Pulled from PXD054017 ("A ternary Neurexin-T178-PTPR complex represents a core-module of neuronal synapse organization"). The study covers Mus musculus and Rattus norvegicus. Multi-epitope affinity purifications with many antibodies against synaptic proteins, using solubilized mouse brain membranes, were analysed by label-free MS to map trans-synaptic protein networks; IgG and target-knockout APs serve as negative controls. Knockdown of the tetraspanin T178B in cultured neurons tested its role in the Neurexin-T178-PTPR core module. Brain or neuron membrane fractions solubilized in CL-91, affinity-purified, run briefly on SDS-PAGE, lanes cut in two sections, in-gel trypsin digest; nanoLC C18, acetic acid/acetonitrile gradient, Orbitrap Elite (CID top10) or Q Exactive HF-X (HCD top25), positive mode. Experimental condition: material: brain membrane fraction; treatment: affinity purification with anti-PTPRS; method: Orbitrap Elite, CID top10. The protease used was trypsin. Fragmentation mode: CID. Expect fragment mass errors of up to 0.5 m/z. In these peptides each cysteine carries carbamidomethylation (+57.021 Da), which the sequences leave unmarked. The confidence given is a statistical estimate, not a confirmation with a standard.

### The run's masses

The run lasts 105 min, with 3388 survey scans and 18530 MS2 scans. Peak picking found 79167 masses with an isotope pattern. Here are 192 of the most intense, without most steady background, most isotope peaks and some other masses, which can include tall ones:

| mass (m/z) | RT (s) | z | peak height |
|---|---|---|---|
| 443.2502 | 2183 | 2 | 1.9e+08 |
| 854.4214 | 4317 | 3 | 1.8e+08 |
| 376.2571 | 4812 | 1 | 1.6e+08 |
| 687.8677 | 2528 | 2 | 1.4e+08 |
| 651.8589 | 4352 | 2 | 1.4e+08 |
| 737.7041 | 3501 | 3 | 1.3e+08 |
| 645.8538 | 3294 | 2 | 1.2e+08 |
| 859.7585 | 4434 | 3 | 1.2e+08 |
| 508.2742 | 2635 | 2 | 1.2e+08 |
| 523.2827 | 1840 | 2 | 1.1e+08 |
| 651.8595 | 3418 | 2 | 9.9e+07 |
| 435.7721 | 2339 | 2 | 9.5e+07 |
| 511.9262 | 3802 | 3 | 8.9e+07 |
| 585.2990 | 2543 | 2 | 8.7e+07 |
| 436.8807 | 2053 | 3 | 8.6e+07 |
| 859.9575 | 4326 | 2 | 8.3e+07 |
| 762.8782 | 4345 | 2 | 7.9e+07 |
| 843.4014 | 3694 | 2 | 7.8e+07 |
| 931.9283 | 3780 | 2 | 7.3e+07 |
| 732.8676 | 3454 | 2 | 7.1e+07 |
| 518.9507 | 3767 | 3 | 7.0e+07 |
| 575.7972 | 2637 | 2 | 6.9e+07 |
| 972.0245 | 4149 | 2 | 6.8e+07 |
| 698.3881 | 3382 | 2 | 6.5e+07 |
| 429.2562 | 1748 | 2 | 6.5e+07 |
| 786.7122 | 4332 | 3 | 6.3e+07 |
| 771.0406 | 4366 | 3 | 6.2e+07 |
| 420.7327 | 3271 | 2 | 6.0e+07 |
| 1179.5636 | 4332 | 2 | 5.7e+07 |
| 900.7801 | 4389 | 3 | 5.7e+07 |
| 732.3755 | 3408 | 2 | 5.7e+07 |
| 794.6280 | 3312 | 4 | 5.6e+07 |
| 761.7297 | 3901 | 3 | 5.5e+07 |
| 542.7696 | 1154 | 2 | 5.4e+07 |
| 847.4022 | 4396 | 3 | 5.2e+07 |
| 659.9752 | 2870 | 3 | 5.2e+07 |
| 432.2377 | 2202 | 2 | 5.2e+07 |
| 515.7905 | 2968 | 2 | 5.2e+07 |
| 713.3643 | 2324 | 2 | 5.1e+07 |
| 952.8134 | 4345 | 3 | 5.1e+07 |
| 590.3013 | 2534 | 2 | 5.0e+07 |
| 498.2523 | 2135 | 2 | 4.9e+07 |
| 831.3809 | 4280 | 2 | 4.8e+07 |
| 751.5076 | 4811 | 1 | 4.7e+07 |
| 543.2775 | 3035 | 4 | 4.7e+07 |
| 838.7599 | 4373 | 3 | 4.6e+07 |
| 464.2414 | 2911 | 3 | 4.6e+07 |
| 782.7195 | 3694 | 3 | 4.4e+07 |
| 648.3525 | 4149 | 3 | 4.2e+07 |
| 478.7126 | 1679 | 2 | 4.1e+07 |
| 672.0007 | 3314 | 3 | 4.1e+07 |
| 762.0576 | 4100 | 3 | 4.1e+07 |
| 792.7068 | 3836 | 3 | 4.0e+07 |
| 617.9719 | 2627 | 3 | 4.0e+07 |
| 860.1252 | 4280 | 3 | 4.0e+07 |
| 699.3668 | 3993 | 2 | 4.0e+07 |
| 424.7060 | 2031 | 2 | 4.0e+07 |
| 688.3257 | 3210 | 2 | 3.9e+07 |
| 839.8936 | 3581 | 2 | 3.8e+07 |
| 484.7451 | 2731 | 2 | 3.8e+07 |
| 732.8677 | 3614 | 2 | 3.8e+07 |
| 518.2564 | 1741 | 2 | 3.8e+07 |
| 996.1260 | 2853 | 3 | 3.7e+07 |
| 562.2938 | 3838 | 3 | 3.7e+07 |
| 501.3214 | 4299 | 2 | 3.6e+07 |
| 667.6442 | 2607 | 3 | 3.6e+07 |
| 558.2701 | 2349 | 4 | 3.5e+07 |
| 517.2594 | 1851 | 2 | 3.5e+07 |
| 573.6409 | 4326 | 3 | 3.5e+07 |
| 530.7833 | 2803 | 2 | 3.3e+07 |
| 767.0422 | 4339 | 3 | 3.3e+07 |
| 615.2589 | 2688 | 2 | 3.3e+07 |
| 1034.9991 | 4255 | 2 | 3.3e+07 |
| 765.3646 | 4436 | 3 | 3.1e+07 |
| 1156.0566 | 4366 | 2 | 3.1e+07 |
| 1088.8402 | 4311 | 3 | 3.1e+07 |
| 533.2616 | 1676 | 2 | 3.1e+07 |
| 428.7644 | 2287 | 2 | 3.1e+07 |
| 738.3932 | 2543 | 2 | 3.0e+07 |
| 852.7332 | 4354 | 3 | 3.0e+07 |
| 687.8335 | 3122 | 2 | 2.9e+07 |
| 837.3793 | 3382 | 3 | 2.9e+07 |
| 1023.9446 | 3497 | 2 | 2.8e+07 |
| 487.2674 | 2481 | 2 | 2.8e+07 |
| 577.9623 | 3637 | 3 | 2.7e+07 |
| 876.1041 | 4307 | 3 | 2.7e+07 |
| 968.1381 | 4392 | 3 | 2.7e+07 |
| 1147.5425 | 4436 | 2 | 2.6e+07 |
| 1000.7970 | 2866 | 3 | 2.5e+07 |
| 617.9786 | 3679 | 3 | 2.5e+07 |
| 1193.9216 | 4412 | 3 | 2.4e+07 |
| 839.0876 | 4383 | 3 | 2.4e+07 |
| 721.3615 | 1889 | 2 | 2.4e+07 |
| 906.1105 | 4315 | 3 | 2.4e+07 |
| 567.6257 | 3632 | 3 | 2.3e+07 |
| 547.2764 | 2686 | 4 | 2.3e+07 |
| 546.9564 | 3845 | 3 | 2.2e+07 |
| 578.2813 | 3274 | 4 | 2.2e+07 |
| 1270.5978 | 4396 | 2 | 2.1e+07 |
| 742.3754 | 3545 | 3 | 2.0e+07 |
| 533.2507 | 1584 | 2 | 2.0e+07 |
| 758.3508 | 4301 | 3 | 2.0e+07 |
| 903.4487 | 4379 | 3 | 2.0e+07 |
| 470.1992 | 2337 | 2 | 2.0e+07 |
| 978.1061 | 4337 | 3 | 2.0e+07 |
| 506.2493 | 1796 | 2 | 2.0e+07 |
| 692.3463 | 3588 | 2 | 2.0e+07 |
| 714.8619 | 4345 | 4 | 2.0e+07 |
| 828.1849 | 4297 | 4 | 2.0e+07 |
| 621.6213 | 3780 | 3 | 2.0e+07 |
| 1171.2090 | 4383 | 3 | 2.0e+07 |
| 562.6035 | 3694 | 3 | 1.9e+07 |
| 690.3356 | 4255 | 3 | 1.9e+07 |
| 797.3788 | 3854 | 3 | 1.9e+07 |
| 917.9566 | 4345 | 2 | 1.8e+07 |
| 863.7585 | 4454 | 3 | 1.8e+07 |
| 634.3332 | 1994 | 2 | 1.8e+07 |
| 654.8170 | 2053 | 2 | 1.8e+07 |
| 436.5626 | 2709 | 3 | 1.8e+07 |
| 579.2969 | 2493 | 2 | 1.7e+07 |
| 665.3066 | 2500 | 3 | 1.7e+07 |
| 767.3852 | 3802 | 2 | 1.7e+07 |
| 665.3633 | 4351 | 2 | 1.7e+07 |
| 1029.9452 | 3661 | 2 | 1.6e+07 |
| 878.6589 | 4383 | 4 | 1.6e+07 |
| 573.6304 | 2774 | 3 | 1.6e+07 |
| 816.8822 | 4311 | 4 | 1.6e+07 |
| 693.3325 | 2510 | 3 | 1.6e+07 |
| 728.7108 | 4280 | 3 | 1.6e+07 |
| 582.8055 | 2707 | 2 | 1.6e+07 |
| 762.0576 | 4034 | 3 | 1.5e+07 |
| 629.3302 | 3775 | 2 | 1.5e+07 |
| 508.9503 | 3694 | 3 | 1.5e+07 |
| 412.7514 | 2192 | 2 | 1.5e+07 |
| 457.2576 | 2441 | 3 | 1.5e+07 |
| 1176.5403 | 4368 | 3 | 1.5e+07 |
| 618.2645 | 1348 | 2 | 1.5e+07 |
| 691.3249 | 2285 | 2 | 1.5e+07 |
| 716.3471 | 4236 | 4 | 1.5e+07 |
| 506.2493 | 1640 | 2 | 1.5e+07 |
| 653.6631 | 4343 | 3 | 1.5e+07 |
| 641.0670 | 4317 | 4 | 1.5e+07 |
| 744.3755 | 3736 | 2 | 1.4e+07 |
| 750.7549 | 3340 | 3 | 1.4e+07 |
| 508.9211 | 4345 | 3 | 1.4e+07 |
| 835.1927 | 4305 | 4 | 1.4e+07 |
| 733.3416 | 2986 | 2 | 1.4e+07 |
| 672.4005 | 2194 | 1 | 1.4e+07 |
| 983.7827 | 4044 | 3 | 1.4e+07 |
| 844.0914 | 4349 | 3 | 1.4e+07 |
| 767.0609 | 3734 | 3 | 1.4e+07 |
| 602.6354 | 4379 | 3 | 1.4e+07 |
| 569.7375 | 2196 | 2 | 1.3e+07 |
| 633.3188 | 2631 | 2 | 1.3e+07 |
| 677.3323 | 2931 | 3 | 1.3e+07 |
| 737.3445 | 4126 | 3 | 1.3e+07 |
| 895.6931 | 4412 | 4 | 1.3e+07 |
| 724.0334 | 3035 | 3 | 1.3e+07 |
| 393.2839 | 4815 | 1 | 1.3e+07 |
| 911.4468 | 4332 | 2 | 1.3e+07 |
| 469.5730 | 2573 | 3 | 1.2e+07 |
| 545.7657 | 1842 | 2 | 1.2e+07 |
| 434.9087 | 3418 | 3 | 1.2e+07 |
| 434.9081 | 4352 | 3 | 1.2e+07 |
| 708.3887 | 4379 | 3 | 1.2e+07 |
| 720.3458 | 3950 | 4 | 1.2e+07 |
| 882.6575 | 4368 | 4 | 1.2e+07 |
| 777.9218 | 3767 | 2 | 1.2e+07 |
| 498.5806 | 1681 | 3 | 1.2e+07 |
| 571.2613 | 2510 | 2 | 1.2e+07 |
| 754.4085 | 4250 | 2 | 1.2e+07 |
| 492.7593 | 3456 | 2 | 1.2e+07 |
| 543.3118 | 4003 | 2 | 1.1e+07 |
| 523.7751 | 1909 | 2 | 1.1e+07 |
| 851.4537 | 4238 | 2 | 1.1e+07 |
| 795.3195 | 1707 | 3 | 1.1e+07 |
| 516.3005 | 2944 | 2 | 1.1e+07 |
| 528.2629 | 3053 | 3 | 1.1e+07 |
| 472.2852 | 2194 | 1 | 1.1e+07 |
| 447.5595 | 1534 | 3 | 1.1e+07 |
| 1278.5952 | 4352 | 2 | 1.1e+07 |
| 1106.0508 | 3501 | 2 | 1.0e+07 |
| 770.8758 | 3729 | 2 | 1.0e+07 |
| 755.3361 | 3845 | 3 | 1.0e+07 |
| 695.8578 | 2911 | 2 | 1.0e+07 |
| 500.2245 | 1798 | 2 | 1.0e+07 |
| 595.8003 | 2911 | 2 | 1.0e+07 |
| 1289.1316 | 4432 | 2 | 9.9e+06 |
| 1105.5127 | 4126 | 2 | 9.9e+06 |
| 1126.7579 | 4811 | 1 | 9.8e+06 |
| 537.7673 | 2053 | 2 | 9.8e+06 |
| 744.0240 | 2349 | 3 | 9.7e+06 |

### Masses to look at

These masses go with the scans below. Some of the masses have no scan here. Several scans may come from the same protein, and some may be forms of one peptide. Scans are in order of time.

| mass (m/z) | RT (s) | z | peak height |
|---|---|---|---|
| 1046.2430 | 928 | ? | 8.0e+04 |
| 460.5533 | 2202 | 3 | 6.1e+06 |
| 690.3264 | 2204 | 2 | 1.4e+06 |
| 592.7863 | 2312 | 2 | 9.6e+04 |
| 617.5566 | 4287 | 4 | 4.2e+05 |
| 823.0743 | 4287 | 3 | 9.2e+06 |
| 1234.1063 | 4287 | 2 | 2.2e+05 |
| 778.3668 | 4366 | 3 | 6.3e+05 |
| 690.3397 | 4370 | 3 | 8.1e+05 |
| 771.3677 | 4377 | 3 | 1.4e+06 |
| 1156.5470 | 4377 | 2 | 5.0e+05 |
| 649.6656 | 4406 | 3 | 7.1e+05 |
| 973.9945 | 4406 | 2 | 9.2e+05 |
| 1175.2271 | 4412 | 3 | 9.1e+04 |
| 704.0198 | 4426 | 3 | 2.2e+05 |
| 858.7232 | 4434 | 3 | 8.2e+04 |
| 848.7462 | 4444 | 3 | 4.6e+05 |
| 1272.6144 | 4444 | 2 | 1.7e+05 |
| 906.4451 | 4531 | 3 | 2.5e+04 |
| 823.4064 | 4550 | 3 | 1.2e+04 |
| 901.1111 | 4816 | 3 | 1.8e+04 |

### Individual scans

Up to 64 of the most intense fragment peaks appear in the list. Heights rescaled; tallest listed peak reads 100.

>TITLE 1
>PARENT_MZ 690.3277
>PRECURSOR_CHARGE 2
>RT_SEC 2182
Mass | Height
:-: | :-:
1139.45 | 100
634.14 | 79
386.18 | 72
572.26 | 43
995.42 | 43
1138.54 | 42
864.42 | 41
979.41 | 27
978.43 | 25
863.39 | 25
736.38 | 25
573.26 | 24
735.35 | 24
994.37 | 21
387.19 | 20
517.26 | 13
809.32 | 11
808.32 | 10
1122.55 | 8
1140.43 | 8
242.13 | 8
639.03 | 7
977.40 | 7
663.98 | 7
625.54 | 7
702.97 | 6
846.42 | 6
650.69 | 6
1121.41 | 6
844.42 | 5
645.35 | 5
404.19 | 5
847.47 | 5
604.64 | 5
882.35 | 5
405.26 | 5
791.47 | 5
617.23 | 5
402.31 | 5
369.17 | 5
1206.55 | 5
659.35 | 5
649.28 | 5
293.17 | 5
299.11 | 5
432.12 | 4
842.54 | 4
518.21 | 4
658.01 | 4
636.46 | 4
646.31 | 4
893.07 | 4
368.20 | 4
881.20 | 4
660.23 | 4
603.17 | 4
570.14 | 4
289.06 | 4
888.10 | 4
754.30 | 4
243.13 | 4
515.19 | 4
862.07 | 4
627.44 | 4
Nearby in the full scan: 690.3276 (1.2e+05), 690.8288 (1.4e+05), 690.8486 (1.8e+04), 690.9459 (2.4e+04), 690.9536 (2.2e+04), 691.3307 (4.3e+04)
Possible sequences:
1. IKCDQYWPNR (prob. 99%)
Fragment ions: 289.06: y2+ +NR, 386.18: y3+ +P, 572.26: y4+ +W, 735.35: y5+ +Y, 863.39: y6+ +Q, 978.43: y7+ +D, 1138.54: y8+ +C, 634.14: y9++ +K, 242.13: b2+ +IK, 402.31: b3+ +C, 517.26: b4+ +D, 645.35: b5+ +Q, 808.32: b6+ +Y, 994.37: b7+ +W, 369.17: y3-NH3+, 846.42: y6-NH3+, 1121.41: y8-NH3+, 977.40: b7-NH3+, 387.19: y3+ iso1, 518.21: b4+ iso1

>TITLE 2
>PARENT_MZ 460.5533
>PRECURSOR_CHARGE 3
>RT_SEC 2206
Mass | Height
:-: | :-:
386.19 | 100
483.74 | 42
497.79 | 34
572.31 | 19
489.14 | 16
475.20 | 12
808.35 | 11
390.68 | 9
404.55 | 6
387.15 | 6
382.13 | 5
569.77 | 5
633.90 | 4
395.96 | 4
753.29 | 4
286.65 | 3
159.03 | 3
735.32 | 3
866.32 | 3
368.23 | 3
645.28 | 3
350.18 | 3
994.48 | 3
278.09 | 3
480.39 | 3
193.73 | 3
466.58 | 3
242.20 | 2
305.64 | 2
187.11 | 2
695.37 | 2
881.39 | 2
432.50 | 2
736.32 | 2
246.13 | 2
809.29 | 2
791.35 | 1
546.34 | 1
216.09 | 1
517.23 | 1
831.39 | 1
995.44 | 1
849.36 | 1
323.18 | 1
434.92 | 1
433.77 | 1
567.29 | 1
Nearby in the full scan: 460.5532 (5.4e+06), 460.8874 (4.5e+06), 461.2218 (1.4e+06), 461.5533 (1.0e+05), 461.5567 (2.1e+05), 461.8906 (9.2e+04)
The same neutral mass as scan 1, at another charge and at about the same time. Recurring here: that scan's b4+, b5+, b6+, b7+, y3+, y4+, y5+ and y9++.
Possible sequences:
1. IKCDQYWPNR (prob. 99%)
Fragment ions: 386.19: y3+ +PNR, 193.73: y3++, 572.31: y4+ +W, 286.65: y4++, 735.32: y5+ +Y, 569.77: y8++ +CDQ, 633.90: y9++ +K, 242.20: b2+ +IK, 517.23: b4+ +CD, 645.28: b5+ +Q, 808.35: b6+ +Y, 404.55: b6++, 994.48: b7+ +W, 497.79: b7++, 159.03: imm(W), 387.15: y3+ iso1, 736.32: y5+ iso1, 809.29: b6+ iso1, 995.44: b7+ iso1

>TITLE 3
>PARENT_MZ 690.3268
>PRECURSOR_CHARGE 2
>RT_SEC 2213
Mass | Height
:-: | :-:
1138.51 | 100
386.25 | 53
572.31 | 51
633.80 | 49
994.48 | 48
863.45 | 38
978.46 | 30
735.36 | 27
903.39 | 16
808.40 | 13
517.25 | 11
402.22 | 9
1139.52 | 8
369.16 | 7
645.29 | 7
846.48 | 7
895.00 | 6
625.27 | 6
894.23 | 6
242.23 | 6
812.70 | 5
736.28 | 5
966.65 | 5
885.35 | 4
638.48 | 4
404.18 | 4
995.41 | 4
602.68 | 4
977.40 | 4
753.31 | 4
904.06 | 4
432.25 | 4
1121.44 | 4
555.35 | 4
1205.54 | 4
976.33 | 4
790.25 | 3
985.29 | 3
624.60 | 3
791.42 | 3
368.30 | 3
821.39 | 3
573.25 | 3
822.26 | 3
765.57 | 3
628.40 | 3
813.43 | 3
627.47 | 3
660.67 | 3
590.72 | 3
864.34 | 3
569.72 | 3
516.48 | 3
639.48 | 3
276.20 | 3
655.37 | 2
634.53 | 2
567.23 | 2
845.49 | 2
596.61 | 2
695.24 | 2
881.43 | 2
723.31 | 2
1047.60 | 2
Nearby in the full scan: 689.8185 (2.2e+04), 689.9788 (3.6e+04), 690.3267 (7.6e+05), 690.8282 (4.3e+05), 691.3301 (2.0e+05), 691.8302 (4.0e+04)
Same neutral mass as scan 2, at another charge and at about the same time. Shared peaks include that scan's b5+, b6+, b7+, y3+, y4+, y5+, y8++ and y9++.
Possible sequences:
1. IKCDQYWPNR (prob. 99%)
Fragment ions: 386.25: y3+ +PNR, 572.31: y4+ +W, 735.36: y5+ +Y, 863.45: y6+ +Q, 432.25: y6++, 978.46: y7+ +D, 1138.51: y8+ +C, 569.72: y8++, 633.80: y9++ +K, 242.23: b2+ +IK, 402.22: b3+ +C, 517.25: b4+ +D, 645.29: b5+ +Q, 808.40: b6+ +Y, 994.48: b7+ +W, 1205.54: b9+ +PN, 369.16: y3-NH3+, 555.35: y4-NH3+, 846.48: y6-NH3+, 1121.44: y8-NH3+, 628.40: b5-NH3+, 977.40: b7-NH3+, 573.25: y4+ iso1, 736.28: y5+ iso1, 864.34: y6+ iso1, 995.41: b7+ iso1, 1139.52: y8+ iso1

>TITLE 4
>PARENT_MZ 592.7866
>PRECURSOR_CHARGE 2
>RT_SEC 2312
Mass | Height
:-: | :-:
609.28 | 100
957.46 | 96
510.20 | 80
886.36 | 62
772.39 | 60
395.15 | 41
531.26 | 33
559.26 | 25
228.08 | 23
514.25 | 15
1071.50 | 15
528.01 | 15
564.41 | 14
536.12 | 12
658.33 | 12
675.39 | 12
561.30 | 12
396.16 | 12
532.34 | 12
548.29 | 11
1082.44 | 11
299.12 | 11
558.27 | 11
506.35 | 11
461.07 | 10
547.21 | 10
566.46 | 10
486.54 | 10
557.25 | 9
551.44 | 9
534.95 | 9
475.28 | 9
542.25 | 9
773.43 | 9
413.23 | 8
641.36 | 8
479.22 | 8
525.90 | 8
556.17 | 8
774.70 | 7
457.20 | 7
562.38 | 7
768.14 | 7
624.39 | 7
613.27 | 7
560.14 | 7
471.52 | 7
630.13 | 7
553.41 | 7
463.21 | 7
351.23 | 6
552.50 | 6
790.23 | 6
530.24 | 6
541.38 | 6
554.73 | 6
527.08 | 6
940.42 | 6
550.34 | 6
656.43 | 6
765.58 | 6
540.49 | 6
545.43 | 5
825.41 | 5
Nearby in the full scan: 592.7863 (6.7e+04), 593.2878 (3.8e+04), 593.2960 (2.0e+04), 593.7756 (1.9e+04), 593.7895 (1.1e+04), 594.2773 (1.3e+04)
Possible sequences:
1. INANYVDGYR (prob. 99%)
Fragment ions: 395.15: y3+ +GYR, 510.20: y4+ +D, 609.28: y5+ +V, 772.39: y6+ +Y, 886.36: y7+ +N, 957.46: y8+ +A, 479.22: y8++, 1071.50: y9+ +N, 228.08: b2+ +IN, 299.12: b3+ +A, 413.23: b4+ +N, 675.39: b6+ +YV, 790.23: b7+ +D, 940.42: y8-NH3+, 558.27: b5-H2O+, 559.26: b5-NH3+, 658.33: b6-NH3+, 548.29: a5+, 560.14: b5-NH3+ iso1, 773.43: y6+ iso1

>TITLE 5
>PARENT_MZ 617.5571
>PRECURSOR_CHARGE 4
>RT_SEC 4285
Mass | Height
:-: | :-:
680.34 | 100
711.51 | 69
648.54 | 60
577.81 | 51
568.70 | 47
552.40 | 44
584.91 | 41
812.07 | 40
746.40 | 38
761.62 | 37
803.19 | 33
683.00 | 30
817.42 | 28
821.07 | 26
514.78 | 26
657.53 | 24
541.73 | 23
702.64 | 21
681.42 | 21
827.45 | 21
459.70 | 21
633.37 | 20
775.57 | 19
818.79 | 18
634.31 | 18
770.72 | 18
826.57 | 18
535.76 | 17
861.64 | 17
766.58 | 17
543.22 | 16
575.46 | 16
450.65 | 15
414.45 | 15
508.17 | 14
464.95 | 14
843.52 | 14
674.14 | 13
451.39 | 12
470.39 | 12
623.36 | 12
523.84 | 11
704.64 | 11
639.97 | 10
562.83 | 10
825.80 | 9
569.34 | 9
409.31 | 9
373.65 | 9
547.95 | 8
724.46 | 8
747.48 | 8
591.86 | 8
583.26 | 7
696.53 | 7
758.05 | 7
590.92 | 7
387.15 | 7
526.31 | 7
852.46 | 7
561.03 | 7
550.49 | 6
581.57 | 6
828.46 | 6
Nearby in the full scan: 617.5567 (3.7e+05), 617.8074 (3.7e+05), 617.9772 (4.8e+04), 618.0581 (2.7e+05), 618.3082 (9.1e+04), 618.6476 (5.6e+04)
Possible sequences:
1. RQNAYIATQGPLPETFGDFWR (prob. 99%)
Fragment ions: 508.17: y3+ +FWR, 623.36: y4+ +D, 680.34: y5+ +G, 827.45: y6+ +F, 577.81: y9++ +PET, 683.00: y11++ +PL, 711.51: y12++ +G, 775.57: y13++ +Q, 861.64: y15++ +AT, 633.37: b5+, 746.40: b6+ +I, 817.42: b7+ +A, 409.31: b7++, 523.84: b9++ +TQ, 552.40: b10++ +G, 657.53: b12++ +PL, 770.72: b14++ +PE, 821.07: b15++ +T, 852.46: y15-H2O++, 591.86: b11-H2O++, 648.54: b12-H2O++, 812.07: b15-H2O++, 681.42: y5+ iso1, 747.48: b6+ iso1, 828.46: y6+ iso1

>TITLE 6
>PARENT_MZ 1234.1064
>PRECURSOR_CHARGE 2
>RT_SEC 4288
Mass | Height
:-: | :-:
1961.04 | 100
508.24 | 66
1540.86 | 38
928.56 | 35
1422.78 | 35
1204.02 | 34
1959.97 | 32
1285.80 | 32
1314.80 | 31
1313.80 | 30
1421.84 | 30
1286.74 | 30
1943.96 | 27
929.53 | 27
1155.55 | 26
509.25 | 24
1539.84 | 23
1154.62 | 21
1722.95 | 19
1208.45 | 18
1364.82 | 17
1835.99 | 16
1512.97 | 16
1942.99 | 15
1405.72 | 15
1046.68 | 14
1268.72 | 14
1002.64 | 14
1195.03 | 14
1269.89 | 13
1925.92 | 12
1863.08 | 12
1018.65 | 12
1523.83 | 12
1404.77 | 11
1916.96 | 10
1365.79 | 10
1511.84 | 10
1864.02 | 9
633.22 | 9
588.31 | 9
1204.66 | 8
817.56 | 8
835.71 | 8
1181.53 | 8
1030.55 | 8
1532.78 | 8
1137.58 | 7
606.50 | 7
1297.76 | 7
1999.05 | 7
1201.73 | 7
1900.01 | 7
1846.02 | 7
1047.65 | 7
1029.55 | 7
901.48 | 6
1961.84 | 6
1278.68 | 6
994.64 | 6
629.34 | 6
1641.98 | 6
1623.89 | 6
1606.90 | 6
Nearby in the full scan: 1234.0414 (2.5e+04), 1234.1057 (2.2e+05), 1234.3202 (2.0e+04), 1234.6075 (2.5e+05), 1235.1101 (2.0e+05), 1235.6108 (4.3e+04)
The same neutral mass as scan 5, in a different charge state and at about the same time. The peaks in common include that scan's b5+, b7+ and y3+.
Possible sequences:
1. RQNAYIATQGPLPETFGDFWR (prob. 90%)
Fragment ions: 508.24: y3+ +FWR, 928.56: y7+, 1154.62: y9+ +PE, 1364.82: y11+ +PL, 1421.84: y12+ +G, 633.22: b5+, 817.56: b7+ +IA, 1046.68: b9+ +TQ, 1313.80: b12+ +GPL, 1539.84: b14+ +PE, 1959.97: b18+, 606.50: y4-NH3+, 1137.58: y9-NH3+, 1404.77: y12-NH3+, 1532.78: y13-NH3+, 901.48: b8-NH3+, 1029.55: b9-NH3+, 1623.89: b15-NH3+, 1942.99: b18-NH3+, 1018.65: a9+, 1511.84: a14+, 509.25: y3+ iso1, 929.53: y7+ iso1, 1047.65: b9+ iso1, 1314.80: b12+ iso1, 1365.79: y11+ iso1

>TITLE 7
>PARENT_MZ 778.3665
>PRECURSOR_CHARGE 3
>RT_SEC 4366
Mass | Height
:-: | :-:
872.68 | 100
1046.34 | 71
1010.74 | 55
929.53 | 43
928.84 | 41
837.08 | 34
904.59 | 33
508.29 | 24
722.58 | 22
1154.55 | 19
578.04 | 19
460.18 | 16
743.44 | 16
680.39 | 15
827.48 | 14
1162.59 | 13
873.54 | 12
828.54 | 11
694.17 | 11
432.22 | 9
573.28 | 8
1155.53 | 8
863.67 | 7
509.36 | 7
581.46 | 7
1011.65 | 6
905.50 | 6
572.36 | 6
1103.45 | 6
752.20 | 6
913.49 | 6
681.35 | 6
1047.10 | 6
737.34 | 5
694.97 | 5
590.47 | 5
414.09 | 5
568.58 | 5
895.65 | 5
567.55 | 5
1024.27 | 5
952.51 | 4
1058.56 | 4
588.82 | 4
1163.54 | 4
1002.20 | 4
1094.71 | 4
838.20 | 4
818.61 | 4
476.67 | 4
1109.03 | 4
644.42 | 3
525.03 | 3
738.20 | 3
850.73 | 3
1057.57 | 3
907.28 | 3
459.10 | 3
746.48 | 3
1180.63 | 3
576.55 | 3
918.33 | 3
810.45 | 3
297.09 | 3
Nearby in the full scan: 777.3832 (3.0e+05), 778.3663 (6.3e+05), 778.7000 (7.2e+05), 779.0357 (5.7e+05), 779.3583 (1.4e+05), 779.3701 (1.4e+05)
Possible sequences: unidentified

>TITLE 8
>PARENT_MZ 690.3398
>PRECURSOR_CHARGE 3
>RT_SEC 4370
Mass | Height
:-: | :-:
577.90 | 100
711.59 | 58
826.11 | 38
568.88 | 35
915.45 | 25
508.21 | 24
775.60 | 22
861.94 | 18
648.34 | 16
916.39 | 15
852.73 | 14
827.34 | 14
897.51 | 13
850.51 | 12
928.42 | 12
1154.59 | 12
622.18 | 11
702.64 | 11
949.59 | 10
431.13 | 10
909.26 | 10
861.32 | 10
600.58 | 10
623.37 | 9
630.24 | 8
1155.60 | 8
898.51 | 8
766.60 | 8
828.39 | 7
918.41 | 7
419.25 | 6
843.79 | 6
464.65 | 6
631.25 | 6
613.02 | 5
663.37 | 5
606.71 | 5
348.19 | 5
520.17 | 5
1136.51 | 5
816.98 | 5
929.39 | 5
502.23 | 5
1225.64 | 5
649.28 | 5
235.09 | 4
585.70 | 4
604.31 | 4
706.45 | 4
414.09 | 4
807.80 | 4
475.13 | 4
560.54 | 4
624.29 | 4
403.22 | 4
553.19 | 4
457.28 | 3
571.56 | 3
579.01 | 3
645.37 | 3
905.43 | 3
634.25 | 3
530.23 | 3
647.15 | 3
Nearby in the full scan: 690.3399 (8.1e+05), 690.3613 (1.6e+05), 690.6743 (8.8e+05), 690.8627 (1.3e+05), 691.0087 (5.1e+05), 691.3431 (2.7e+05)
Compared with scan 6, the neutral mass is about 398.20 Da lighter. Shared peaks include that scan's y3+, y7+ and y9+. Shifted by that mass: scan 6's b5+ to 235.09 (b2+ here), b7+ to 419.25 (b4+ here), b9+ to 648.34 (b6+ here), b12+ to 915.45 (b9+ here).
Possible sequences:
1. AYIATQGPLPETFGDFWR (prob. 98%)
Fragment ions: 508.21: y3+ +FWR, 827.34: y6+ +FGD, 928.42: y7+ +T, 1154.59: y9+ +PE, 577.90: y9++, 634.25: y10++ +L, 711.59: y12++ +GP, 775.60: y13++ +Q, 826.11: y14++ +T, 861.32: y15++ +A, 235.09: b2+ +AY, 348.19: b3+ +I, 419.25: b4+ +A, 520.17: b5+ +T, 648.34: b6+ +Q, 915.45: b9+ +GPL, 622.18: b12++ +PET, 663.37: y5-NH3+, 1136.51: y9-H2O+, 568.88: y9-H2O++, 502.23: b5-H2O+, 630.24: b6-H2O+, 897.51: b9-H2O+, 1225.64: b12-NH3+, 649.28: b6+ iso1, 828.39: y6+ iso1, 898.51: b9-H2O+ iso1, 916.39: b9+ iso1, 929.39: y7+ iso1, 1155.60: y9+ iso1

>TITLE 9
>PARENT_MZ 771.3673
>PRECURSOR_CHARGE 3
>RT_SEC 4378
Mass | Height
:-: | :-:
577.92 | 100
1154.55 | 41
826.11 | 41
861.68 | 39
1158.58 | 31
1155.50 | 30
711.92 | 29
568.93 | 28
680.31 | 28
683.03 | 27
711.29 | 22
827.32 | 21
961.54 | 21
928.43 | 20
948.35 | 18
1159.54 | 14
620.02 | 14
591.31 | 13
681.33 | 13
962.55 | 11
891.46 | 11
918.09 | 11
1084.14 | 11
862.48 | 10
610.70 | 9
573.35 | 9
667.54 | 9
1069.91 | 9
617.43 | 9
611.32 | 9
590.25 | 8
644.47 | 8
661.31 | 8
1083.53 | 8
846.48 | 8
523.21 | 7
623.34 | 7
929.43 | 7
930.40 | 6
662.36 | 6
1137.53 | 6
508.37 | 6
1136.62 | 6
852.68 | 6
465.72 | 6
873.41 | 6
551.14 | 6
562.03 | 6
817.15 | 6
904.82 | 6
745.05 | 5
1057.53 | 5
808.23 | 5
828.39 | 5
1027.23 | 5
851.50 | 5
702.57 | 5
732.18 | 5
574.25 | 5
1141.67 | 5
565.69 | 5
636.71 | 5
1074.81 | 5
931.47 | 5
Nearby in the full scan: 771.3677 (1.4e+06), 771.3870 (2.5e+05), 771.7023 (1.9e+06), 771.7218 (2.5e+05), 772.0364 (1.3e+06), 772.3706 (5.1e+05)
Possible sequences:
1. QN[+0.9840]AYIATQGPLPETFGDFWR (prob. 45%)
2. Q[+0.9840]NAYIATQGPLPETFGDFWR (prob. 40%)
3. QNAYIATQ[+0.9840]GPLPETFGDFWR (prob. 10%)
Localization is not certain.
Fragment ions (best match): 508.37: y3+ +FWR, 623.34: y4+ +D, 680.31: y5+ +G, 928.43: y7+ +TF, 1057.53: y8+ +E, 1154.55: y9+ +P, 577.92: y9++, 683.03: y11++ +PL, 711.29: y12++ +G, 826.11: y14++ +TQ, 861.68: y15++ +A, 918.09: y16++ +I, 591.31: b5+, 891.46: b8+ +ATQ, 948.35: b9+ +G, 523.21: b10++ +P, 1158.58: b11+ +L, 1137.53: y9-NH3+, 573.35: b5-H2O+, 873.41: b8-H2O+, 681.33: y5+ iso1, 929.43: y7+ iso1, 1155.50: y9+ iso1, 1159.54: b11+ iso1

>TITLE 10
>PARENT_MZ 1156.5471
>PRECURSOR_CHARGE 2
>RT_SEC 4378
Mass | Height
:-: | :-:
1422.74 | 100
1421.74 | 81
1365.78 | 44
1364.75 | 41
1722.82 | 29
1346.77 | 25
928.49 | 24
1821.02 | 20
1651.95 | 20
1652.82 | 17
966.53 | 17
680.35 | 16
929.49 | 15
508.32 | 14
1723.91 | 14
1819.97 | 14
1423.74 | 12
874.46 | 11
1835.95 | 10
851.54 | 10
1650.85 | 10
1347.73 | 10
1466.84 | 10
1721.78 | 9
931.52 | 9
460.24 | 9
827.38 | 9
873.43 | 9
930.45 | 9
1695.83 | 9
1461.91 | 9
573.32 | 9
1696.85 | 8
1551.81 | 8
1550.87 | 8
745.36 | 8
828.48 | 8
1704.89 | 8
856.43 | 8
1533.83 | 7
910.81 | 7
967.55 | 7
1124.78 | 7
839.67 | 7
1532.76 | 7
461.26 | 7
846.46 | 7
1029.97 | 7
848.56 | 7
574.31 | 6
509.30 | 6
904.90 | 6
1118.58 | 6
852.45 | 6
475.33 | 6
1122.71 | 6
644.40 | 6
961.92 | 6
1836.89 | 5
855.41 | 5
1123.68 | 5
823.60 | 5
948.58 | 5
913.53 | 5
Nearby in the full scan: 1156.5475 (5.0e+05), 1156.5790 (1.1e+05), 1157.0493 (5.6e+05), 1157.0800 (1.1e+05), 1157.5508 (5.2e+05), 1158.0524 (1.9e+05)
Against scan 6, the neutral mass is about 155.12 Da lighter. Recurring here: that scan's y3+, y7+, y11+ and y12+.
Possible sequences:
1. QNAYIATQ[+0.9840]GPLPETFGDFWR (prob. 70%)
2. QN[+0.9840]AYIATQGPLPETFGDFWR (prob. 20%)
Localization is not certain.
Fragment ions (best match): 508.32: y3+ +FWR, 680.35: y5+ +GD, 827.38: y6+ +F, 928.49: y7+ +T, 1364.75: y11+, 1421.74: y12+ +G, 1550.87: y13+ +Q[+0.9840], 1651.95: y14+ +T, 1722.82: y15+ +A, 1835.95: y16+ +I, 948.58: b9+, 1346.77: y11-H2O+, 1532.76: y13-H2O+, 1533.83: y13-NH3+, 1704.89: y15-H2O+, 460.24: b4-NH3+, 573.32: b5-NH3+, 644.40: b6-NH3+, 745.36: b7-NH3+, 873.43: b8-H2O+, 874.46: b8-NH3+, 931.52: b9-NH3+, 509.30: y3+ iso1, 929.49: y7+ iso1, 1365.78: y11+ iso1, 1551.81: y13+ iso1, 1652.82: y14+ iso1, 1723.91: y15+ iso1, 1836.89: y16+ iso1

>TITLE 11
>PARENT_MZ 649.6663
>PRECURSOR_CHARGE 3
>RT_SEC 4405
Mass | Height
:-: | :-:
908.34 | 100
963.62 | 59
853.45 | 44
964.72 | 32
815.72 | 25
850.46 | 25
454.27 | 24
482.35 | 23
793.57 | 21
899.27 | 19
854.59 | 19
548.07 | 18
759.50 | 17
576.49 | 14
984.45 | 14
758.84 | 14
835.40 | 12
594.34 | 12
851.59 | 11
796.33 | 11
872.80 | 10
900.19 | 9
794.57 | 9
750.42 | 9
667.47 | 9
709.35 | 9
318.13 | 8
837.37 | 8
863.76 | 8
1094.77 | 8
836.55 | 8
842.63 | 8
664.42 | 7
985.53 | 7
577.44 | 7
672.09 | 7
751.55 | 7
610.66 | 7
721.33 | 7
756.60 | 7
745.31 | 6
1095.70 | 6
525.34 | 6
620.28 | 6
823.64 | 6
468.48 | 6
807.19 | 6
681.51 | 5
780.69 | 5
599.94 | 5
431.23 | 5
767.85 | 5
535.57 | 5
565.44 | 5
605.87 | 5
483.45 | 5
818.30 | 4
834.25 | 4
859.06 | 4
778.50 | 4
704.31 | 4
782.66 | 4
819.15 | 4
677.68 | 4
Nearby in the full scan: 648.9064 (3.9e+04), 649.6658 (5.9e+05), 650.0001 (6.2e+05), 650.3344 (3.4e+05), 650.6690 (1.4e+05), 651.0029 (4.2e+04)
Possible sequences:
1. VILQPLEGIMGSDYINAN (prob. 99%)
Fragment ions: 318.13: y3+ +NAN, 431.23: y4+ +I, 594.34: y5+ +Y, 709.35: y6+ +D, 796.33: y7+ +S, 853.45: y8+ +G, 984.45: y9+ +M, 454.27: b4+, 664.42: b6+ +PL, 793.57: b7+ +E, 850.46: b8+ +G, 963.62: b9+ +I, 482.35: b9++, 1094.77: b10+ +M, 548.07: b10++, 576.49: b11++ +G, 758.84: b14++ +SDY, 815.72: b15++ +I, 872.80: b16++ +N, 908.34: b17++ +A, 835.40: y8-H2O+, 899.27: b17-H2O++, 794.57: b7+ iso1, 836.55: y8-H2O+ iso1, 851.59: b8+ iso1, 854.59: y8+ iso1, 964.72: b9+ iso1, 985.53: y9+ iso1, 1095.70: b10+ iso1

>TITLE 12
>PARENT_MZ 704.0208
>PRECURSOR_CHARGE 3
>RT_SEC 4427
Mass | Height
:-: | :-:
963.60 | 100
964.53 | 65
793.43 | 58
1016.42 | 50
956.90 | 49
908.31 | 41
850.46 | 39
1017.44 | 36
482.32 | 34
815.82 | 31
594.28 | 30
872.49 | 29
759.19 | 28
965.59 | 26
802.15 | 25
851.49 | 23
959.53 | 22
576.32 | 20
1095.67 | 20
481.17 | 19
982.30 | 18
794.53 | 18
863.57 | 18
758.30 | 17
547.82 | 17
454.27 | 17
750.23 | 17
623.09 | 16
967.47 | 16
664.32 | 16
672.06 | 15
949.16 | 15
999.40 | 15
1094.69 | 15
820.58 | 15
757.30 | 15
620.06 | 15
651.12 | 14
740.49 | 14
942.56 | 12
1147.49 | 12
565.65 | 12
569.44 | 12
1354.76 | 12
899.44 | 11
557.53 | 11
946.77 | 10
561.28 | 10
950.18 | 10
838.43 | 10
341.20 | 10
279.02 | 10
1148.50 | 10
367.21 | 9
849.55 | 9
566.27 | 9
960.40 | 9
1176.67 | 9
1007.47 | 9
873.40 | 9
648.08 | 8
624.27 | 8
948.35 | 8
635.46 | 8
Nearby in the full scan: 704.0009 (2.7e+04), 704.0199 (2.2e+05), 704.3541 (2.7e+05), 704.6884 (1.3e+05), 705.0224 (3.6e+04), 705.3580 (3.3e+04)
Against scan 11, the neutral mass is about 163.06 Da heavier. Recurring here: that scan's b8+, b9+, b9++, b10+, b10++, b14++, b15++ and b17++. Moved by the same mass: that scan's y3+ to 481.17 (y4+ here), y4+ to 594.28 (y5+ here), y5+ to 757.30 (y6+ here), y7+ to 959.53 (y8+ here), y8+ to 1016.42 (y9+ here).
Possible sequences:
1. VILQPLEGIMGSDYINANY (prob. 99%)
Fragment ions: 367.21: y3+ +ANY, 481.17: y4+ +N, 594.28: y5+ +I, 757.30: y6+ +Y, 959.53: y8+ +SD, 1016.42: y9+ +G, 1147.49: y10+ +M, 454.27: b4+, 664.32: b6+ +PL, 793.43: b7+ +E, 850.46: b8+ +G, 963.60: b9+ +I, 482.32: b9++, 1094.69: b10+ +M, 547.82: b10++, 620.06: b12++ +GS, 759.19: b14++ +DY, 815.82: b15++ +I, 908.31: b17++ +NA, 999.40: y9-NH3+, 863.57: b16-H2O++, 576.32: b11++ or y5-H2O+, 872.49: b16++ or y7+, 794.53: b7+ iso1, 851.49: b8+ iso1, 960.40: y8+ iso1, 964.53: b9+ iso1, 1017.44: y9+ iso1, 1148.50: y10+ iso1

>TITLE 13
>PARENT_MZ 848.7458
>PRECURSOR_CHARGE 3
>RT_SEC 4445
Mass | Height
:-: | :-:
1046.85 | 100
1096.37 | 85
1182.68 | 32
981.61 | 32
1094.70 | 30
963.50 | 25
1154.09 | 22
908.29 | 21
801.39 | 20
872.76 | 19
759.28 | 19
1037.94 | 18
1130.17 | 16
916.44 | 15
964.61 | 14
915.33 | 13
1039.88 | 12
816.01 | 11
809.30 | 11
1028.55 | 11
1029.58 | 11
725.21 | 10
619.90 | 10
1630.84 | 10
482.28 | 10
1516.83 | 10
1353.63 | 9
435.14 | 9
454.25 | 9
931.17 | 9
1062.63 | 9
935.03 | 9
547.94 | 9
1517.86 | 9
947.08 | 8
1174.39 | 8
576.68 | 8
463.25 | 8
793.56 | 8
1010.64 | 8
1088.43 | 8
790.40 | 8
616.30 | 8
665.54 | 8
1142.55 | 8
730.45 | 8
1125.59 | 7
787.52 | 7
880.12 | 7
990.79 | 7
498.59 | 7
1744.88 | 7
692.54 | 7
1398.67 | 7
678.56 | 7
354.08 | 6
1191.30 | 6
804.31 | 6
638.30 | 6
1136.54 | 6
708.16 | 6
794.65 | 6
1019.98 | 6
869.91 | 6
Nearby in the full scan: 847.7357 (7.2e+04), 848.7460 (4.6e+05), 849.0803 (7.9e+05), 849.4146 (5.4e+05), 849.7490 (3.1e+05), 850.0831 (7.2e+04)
Relative to scan 12, this peptide measures about 434.17 Da heavier. The peaks in common include scan 12's b4+, b7+, b9+, b10+, b10++, b12++, b14++ and b17++. Moved by the same mass: scan 12's y3+ to 801.39 (y7+ here), y4+ to 915.33 (y8+ here), y5+ to 1028.55 (y9+ here).
Possible sequences:
1. VILQPLEGIMGSDYINANYVDGY (prob. 99%)
Fragment ions: 354.08: y3+ +DGY, 616.30: y5+ +YV, 730.45: y6+ +N, 801.39: y7+ +A, 915.33: y8+ +N, 1028.55: y9+ +I, 454.25: b4+, 793.56: b7+ +PLE, 963.50: b9+ +GI, 1094.70: b10+ +M, 547.94: b10++, 576.68: b11++ +G, 619.90: b12++ +S, 1353.63: b13+ +D, 1516.83: b14+ +Y, 759.28: b14++, 872.76: b16++ +IN, 908.29: b17++ +A, 1046.85: b19++ +NY, 1096.37: b20++ +V, 435.14: y4-H2O+, 1010.64: y9-H2O+, 964.61: b9+ iso1, 1517.86: b14+ iso1

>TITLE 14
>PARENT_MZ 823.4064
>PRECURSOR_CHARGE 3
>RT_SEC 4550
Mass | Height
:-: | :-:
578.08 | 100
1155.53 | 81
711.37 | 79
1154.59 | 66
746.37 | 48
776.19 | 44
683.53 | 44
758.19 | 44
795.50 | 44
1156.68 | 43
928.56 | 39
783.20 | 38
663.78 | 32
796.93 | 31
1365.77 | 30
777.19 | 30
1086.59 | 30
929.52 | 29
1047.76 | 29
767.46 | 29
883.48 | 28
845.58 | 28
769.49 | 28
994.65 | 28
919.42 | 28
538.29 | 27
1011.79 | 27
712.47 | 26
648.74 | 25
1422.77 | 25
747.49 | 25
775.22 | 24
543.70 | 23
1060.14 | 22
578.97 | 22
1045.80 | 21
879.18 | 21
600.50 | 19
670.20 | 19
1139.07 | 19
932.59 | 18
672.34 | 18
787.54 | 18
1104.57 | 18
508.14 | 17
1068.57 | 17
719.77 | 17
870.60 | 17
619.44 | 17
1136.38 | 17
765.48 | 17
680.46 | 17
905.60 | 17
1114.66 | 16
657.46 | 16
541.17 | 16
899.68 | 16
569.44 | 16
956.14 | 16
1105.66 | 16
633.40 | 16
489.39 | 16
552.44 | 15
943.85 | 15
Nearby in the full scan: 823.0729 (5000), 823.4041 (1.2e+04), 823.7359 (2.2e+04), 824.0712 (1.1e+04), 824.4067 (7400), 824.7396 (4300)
Possible sequences:
1. RQNAYIATQGPLPETFGDFWR at M+1 (prob. 85%)
2. another sequence or form (prob. 15%)
Fragment ions: 508.14: y3+ +FWR, 680.46: y5+ +GD, 928.56: y7+ +TF, 1154.59: y9+ +PE, 578.08: y9++, 711.37: y12++ +GPL, 633.40: b5+, 746.37: b6+ +I, 552.44: b10++, 657.46: b12++ +PL, 747.49: b6+ iso1, 929.52: y7+ iso1

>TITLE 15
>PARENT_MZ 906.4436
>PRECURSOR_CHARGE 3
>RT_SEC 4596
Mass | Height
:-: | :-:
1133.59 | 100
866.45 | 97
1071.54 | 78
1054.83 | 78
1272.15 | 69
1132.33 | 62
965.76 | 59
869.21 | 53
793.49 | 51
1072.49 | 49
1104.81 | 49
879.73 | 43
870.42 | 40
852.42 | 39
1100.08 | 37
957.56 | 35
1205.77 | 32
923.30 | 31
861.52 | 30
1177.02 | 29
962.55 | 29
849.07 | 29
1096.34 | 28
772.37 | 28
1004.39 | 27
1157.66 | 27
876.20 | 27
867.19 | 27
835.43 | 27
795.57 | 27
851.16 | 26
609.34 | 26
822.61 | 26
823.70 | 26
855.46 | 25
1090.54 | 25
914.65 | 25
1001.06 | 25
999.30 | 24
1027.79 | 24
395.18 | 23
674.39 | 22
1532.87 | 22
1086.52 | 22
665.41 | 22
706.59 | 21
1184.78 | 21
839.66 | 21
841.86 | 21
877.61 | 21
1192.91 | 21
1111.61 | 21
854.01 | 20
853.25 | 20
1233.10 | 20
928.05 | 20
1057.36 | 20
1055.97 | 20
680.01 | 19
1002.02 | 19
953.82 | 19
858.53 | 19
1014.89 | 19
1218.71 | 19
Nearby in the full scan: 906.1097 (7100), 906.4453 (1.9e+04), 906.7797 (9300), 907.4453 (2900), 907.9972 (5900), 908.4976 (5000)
Possible sequences:
1. VILQPLEGIM[+15.9949]GSDYINANYVDGYR at M+1 (prob. 65%)
2. VILQ[+0.9840]PLEGIM[+15.9949]GSDYINANYVDGYR (prob. 10%)
3. VILQPLEGIM[+15.9949]GSDYIN[+0.9840]ANYVDGYR (prob. 5%)
4. another sequence or form (prob. 20%)
Fragment ions (best match): 395.18: y3+ +GYR, 609.34: y5+ +VD, 772.37: y6+ +Y, 957.56: y8+ +AN, 1071.54: y9+ +N, 1184.78: y10+ +I, 674.39: y11++ +Y, 877.61: y15++, 962.55: y17++ +GI, 1132.33: y20++ +PLE, 793.49: b7+, 1532.87: b14+, 1054.83: b19++, 1072.49: y9+ iso1

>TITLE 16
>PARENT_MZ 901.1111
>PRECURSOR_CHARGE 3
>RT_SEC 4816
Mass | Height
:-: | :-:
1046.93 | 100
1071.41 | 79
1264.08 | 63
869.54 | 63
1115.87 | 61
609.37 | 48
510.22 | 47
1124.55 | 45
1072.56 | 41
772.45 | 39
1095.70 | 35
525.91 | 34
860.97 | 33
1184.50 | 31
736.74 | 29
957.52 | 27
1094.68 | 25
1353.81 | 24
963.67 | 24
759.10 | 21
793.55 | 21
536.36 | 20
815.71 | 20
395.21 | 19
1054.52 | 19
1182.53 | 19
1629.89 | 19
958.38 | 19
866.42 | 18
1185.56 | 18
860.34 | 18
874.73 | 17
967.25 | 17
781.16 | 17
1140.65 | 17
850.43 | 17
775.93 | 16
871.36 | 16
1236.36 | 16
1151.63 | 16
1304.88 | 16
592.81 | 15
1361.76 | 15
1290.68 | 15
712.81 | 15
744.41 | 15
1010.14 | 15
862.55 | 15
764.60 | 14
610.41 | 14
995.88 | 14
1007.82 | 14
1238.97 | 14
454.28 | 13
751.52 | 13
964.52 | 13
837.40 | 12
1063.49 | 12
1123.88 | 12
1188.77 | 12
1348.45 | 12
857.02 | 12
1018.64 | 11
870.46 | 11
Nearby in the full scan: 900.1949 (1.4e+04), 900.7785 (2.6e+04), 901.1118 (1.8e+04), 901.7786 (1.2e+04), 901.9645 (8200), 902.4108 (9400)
Relative to scan 13, the neutral mass is about 157.10 Da heavier. Recurring here: scan 13's b4+, b7+, b9+, b10+, b13+, b14++ and b19++. Shifted by that mass: scan 13's y8+ to 1072.56 (y9+ here).
Possible sequences:
1. VILQPLEGIMGSDYINAN[+0.9840]YVDGYR (prob. 50%)
2. VILQPLEGIMGSDYIN[+0.9840]ANYVDGYR (prob. 40%)
3. VILQPLEGIMGSDYINANYVDGYR at M+1 (prob. 5%)
Fragment ions (best match): 395.21: y3+ +GYR, 510.22: y4+ +D, 609.37: y5+ +V, 772.45: y6+ +Y, 1072.56: y9+ +NAN[+0.9840], 775.93: y13++, 1124.55: y20++, 1188.77: y21++ +Q, 454.28: b4+, 793.55: b7+ +PLE, 850.43: b8+ +G, 963.67: b9+ +I, 1094.68: b10+ +M, 1151.63: b11+ +G, 1353.81: b13+ +SD, 759.10: b14++ +Y, 1629.89: b15+ +I, 815.71: b15++, 1046.93: b19++, 1182.53: b22++ +VDG, 1264.08: b23++ +Y, 1054.52: y9-H2O+, 860.97: y15-H2O++, 610.41: y5+ iso1, 964.52: b9+ iso1

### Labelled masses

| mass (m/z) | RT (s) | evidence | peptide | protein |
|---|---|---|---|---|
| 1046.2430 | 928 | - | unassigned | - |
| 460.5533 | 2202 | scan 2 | IKCDQYWPNR | Ptprs |
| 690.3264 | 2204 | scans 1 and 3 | IKCDQYWPNR | Ptprs |
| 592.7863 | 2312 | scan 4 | INANYVDGYR | Ptprs |
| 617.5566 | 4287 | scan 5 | RQNAYIATQGPLPETFGDFWR | Ptprs |
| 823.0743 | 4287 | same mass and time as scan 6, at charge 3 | RQNAYIATQGPLPETFGDFWR | Ptprs |
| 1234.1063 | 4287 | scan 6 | RQNAYIATQGPLPETFGDFWR | Ptprs |
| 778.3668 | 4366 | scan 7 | unassigned | - |
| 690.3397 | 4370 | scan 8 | AYIATQGPLPETFGDFWR | Ptprs |
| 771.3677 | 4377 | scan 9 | QN[+0.9840]AYIATQGPLPETFGDFWR (site uncertain) | Ptprs |
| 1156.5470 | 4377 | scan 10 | QNAYIATQ[+0.9840]GPLPETFGDFWR (site uncertain) | Ptprs |
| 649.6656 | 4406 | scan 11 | VILQPLEGIMGSDYINAN | Ptprs |
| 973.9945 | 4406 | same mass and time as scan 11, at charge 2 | VILQPLEGIMGSDYINAN | Ptprs |
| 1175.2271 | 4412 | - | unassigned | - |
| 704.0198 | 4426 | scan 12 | VILQPLEGIMGSDYINANY | Ptprs |
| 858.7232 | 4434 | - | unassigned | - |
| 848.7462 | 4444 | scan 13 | VILQPLEGIMGSDYINANYVDGY | Ptprs |
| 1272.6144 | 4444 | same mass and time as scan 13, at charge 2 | VILQPLEGIMGSDYINANYVDGY | Ptprs |
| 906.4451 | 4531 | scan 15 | VILQPLEGIM[+15.9949]GSDYINANYVDGYR at M+1 (modification uncertain) | Ptprs |
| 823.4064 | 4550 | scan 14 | RQNAYIATQGPLPETFGDFWR at M+1 | Ptprs |
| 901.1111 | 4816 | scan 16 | VILQPLEGIMGSDYINAN[+0.9840]YVDGYR (modification uncertain) | Ptprs |

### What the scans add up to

- Scans 1, 2, 3, 4, 5, 6, 8, 9, 10, 11, 12, 13, 14, 15 and 16: 9 peptides of Receptor-type tyrosine-protein phosphatase S (Ptprs, B0V2N1, Mus musculus). These scans cover residues 1392-1436 and 1458-1467 of its 1907 residues.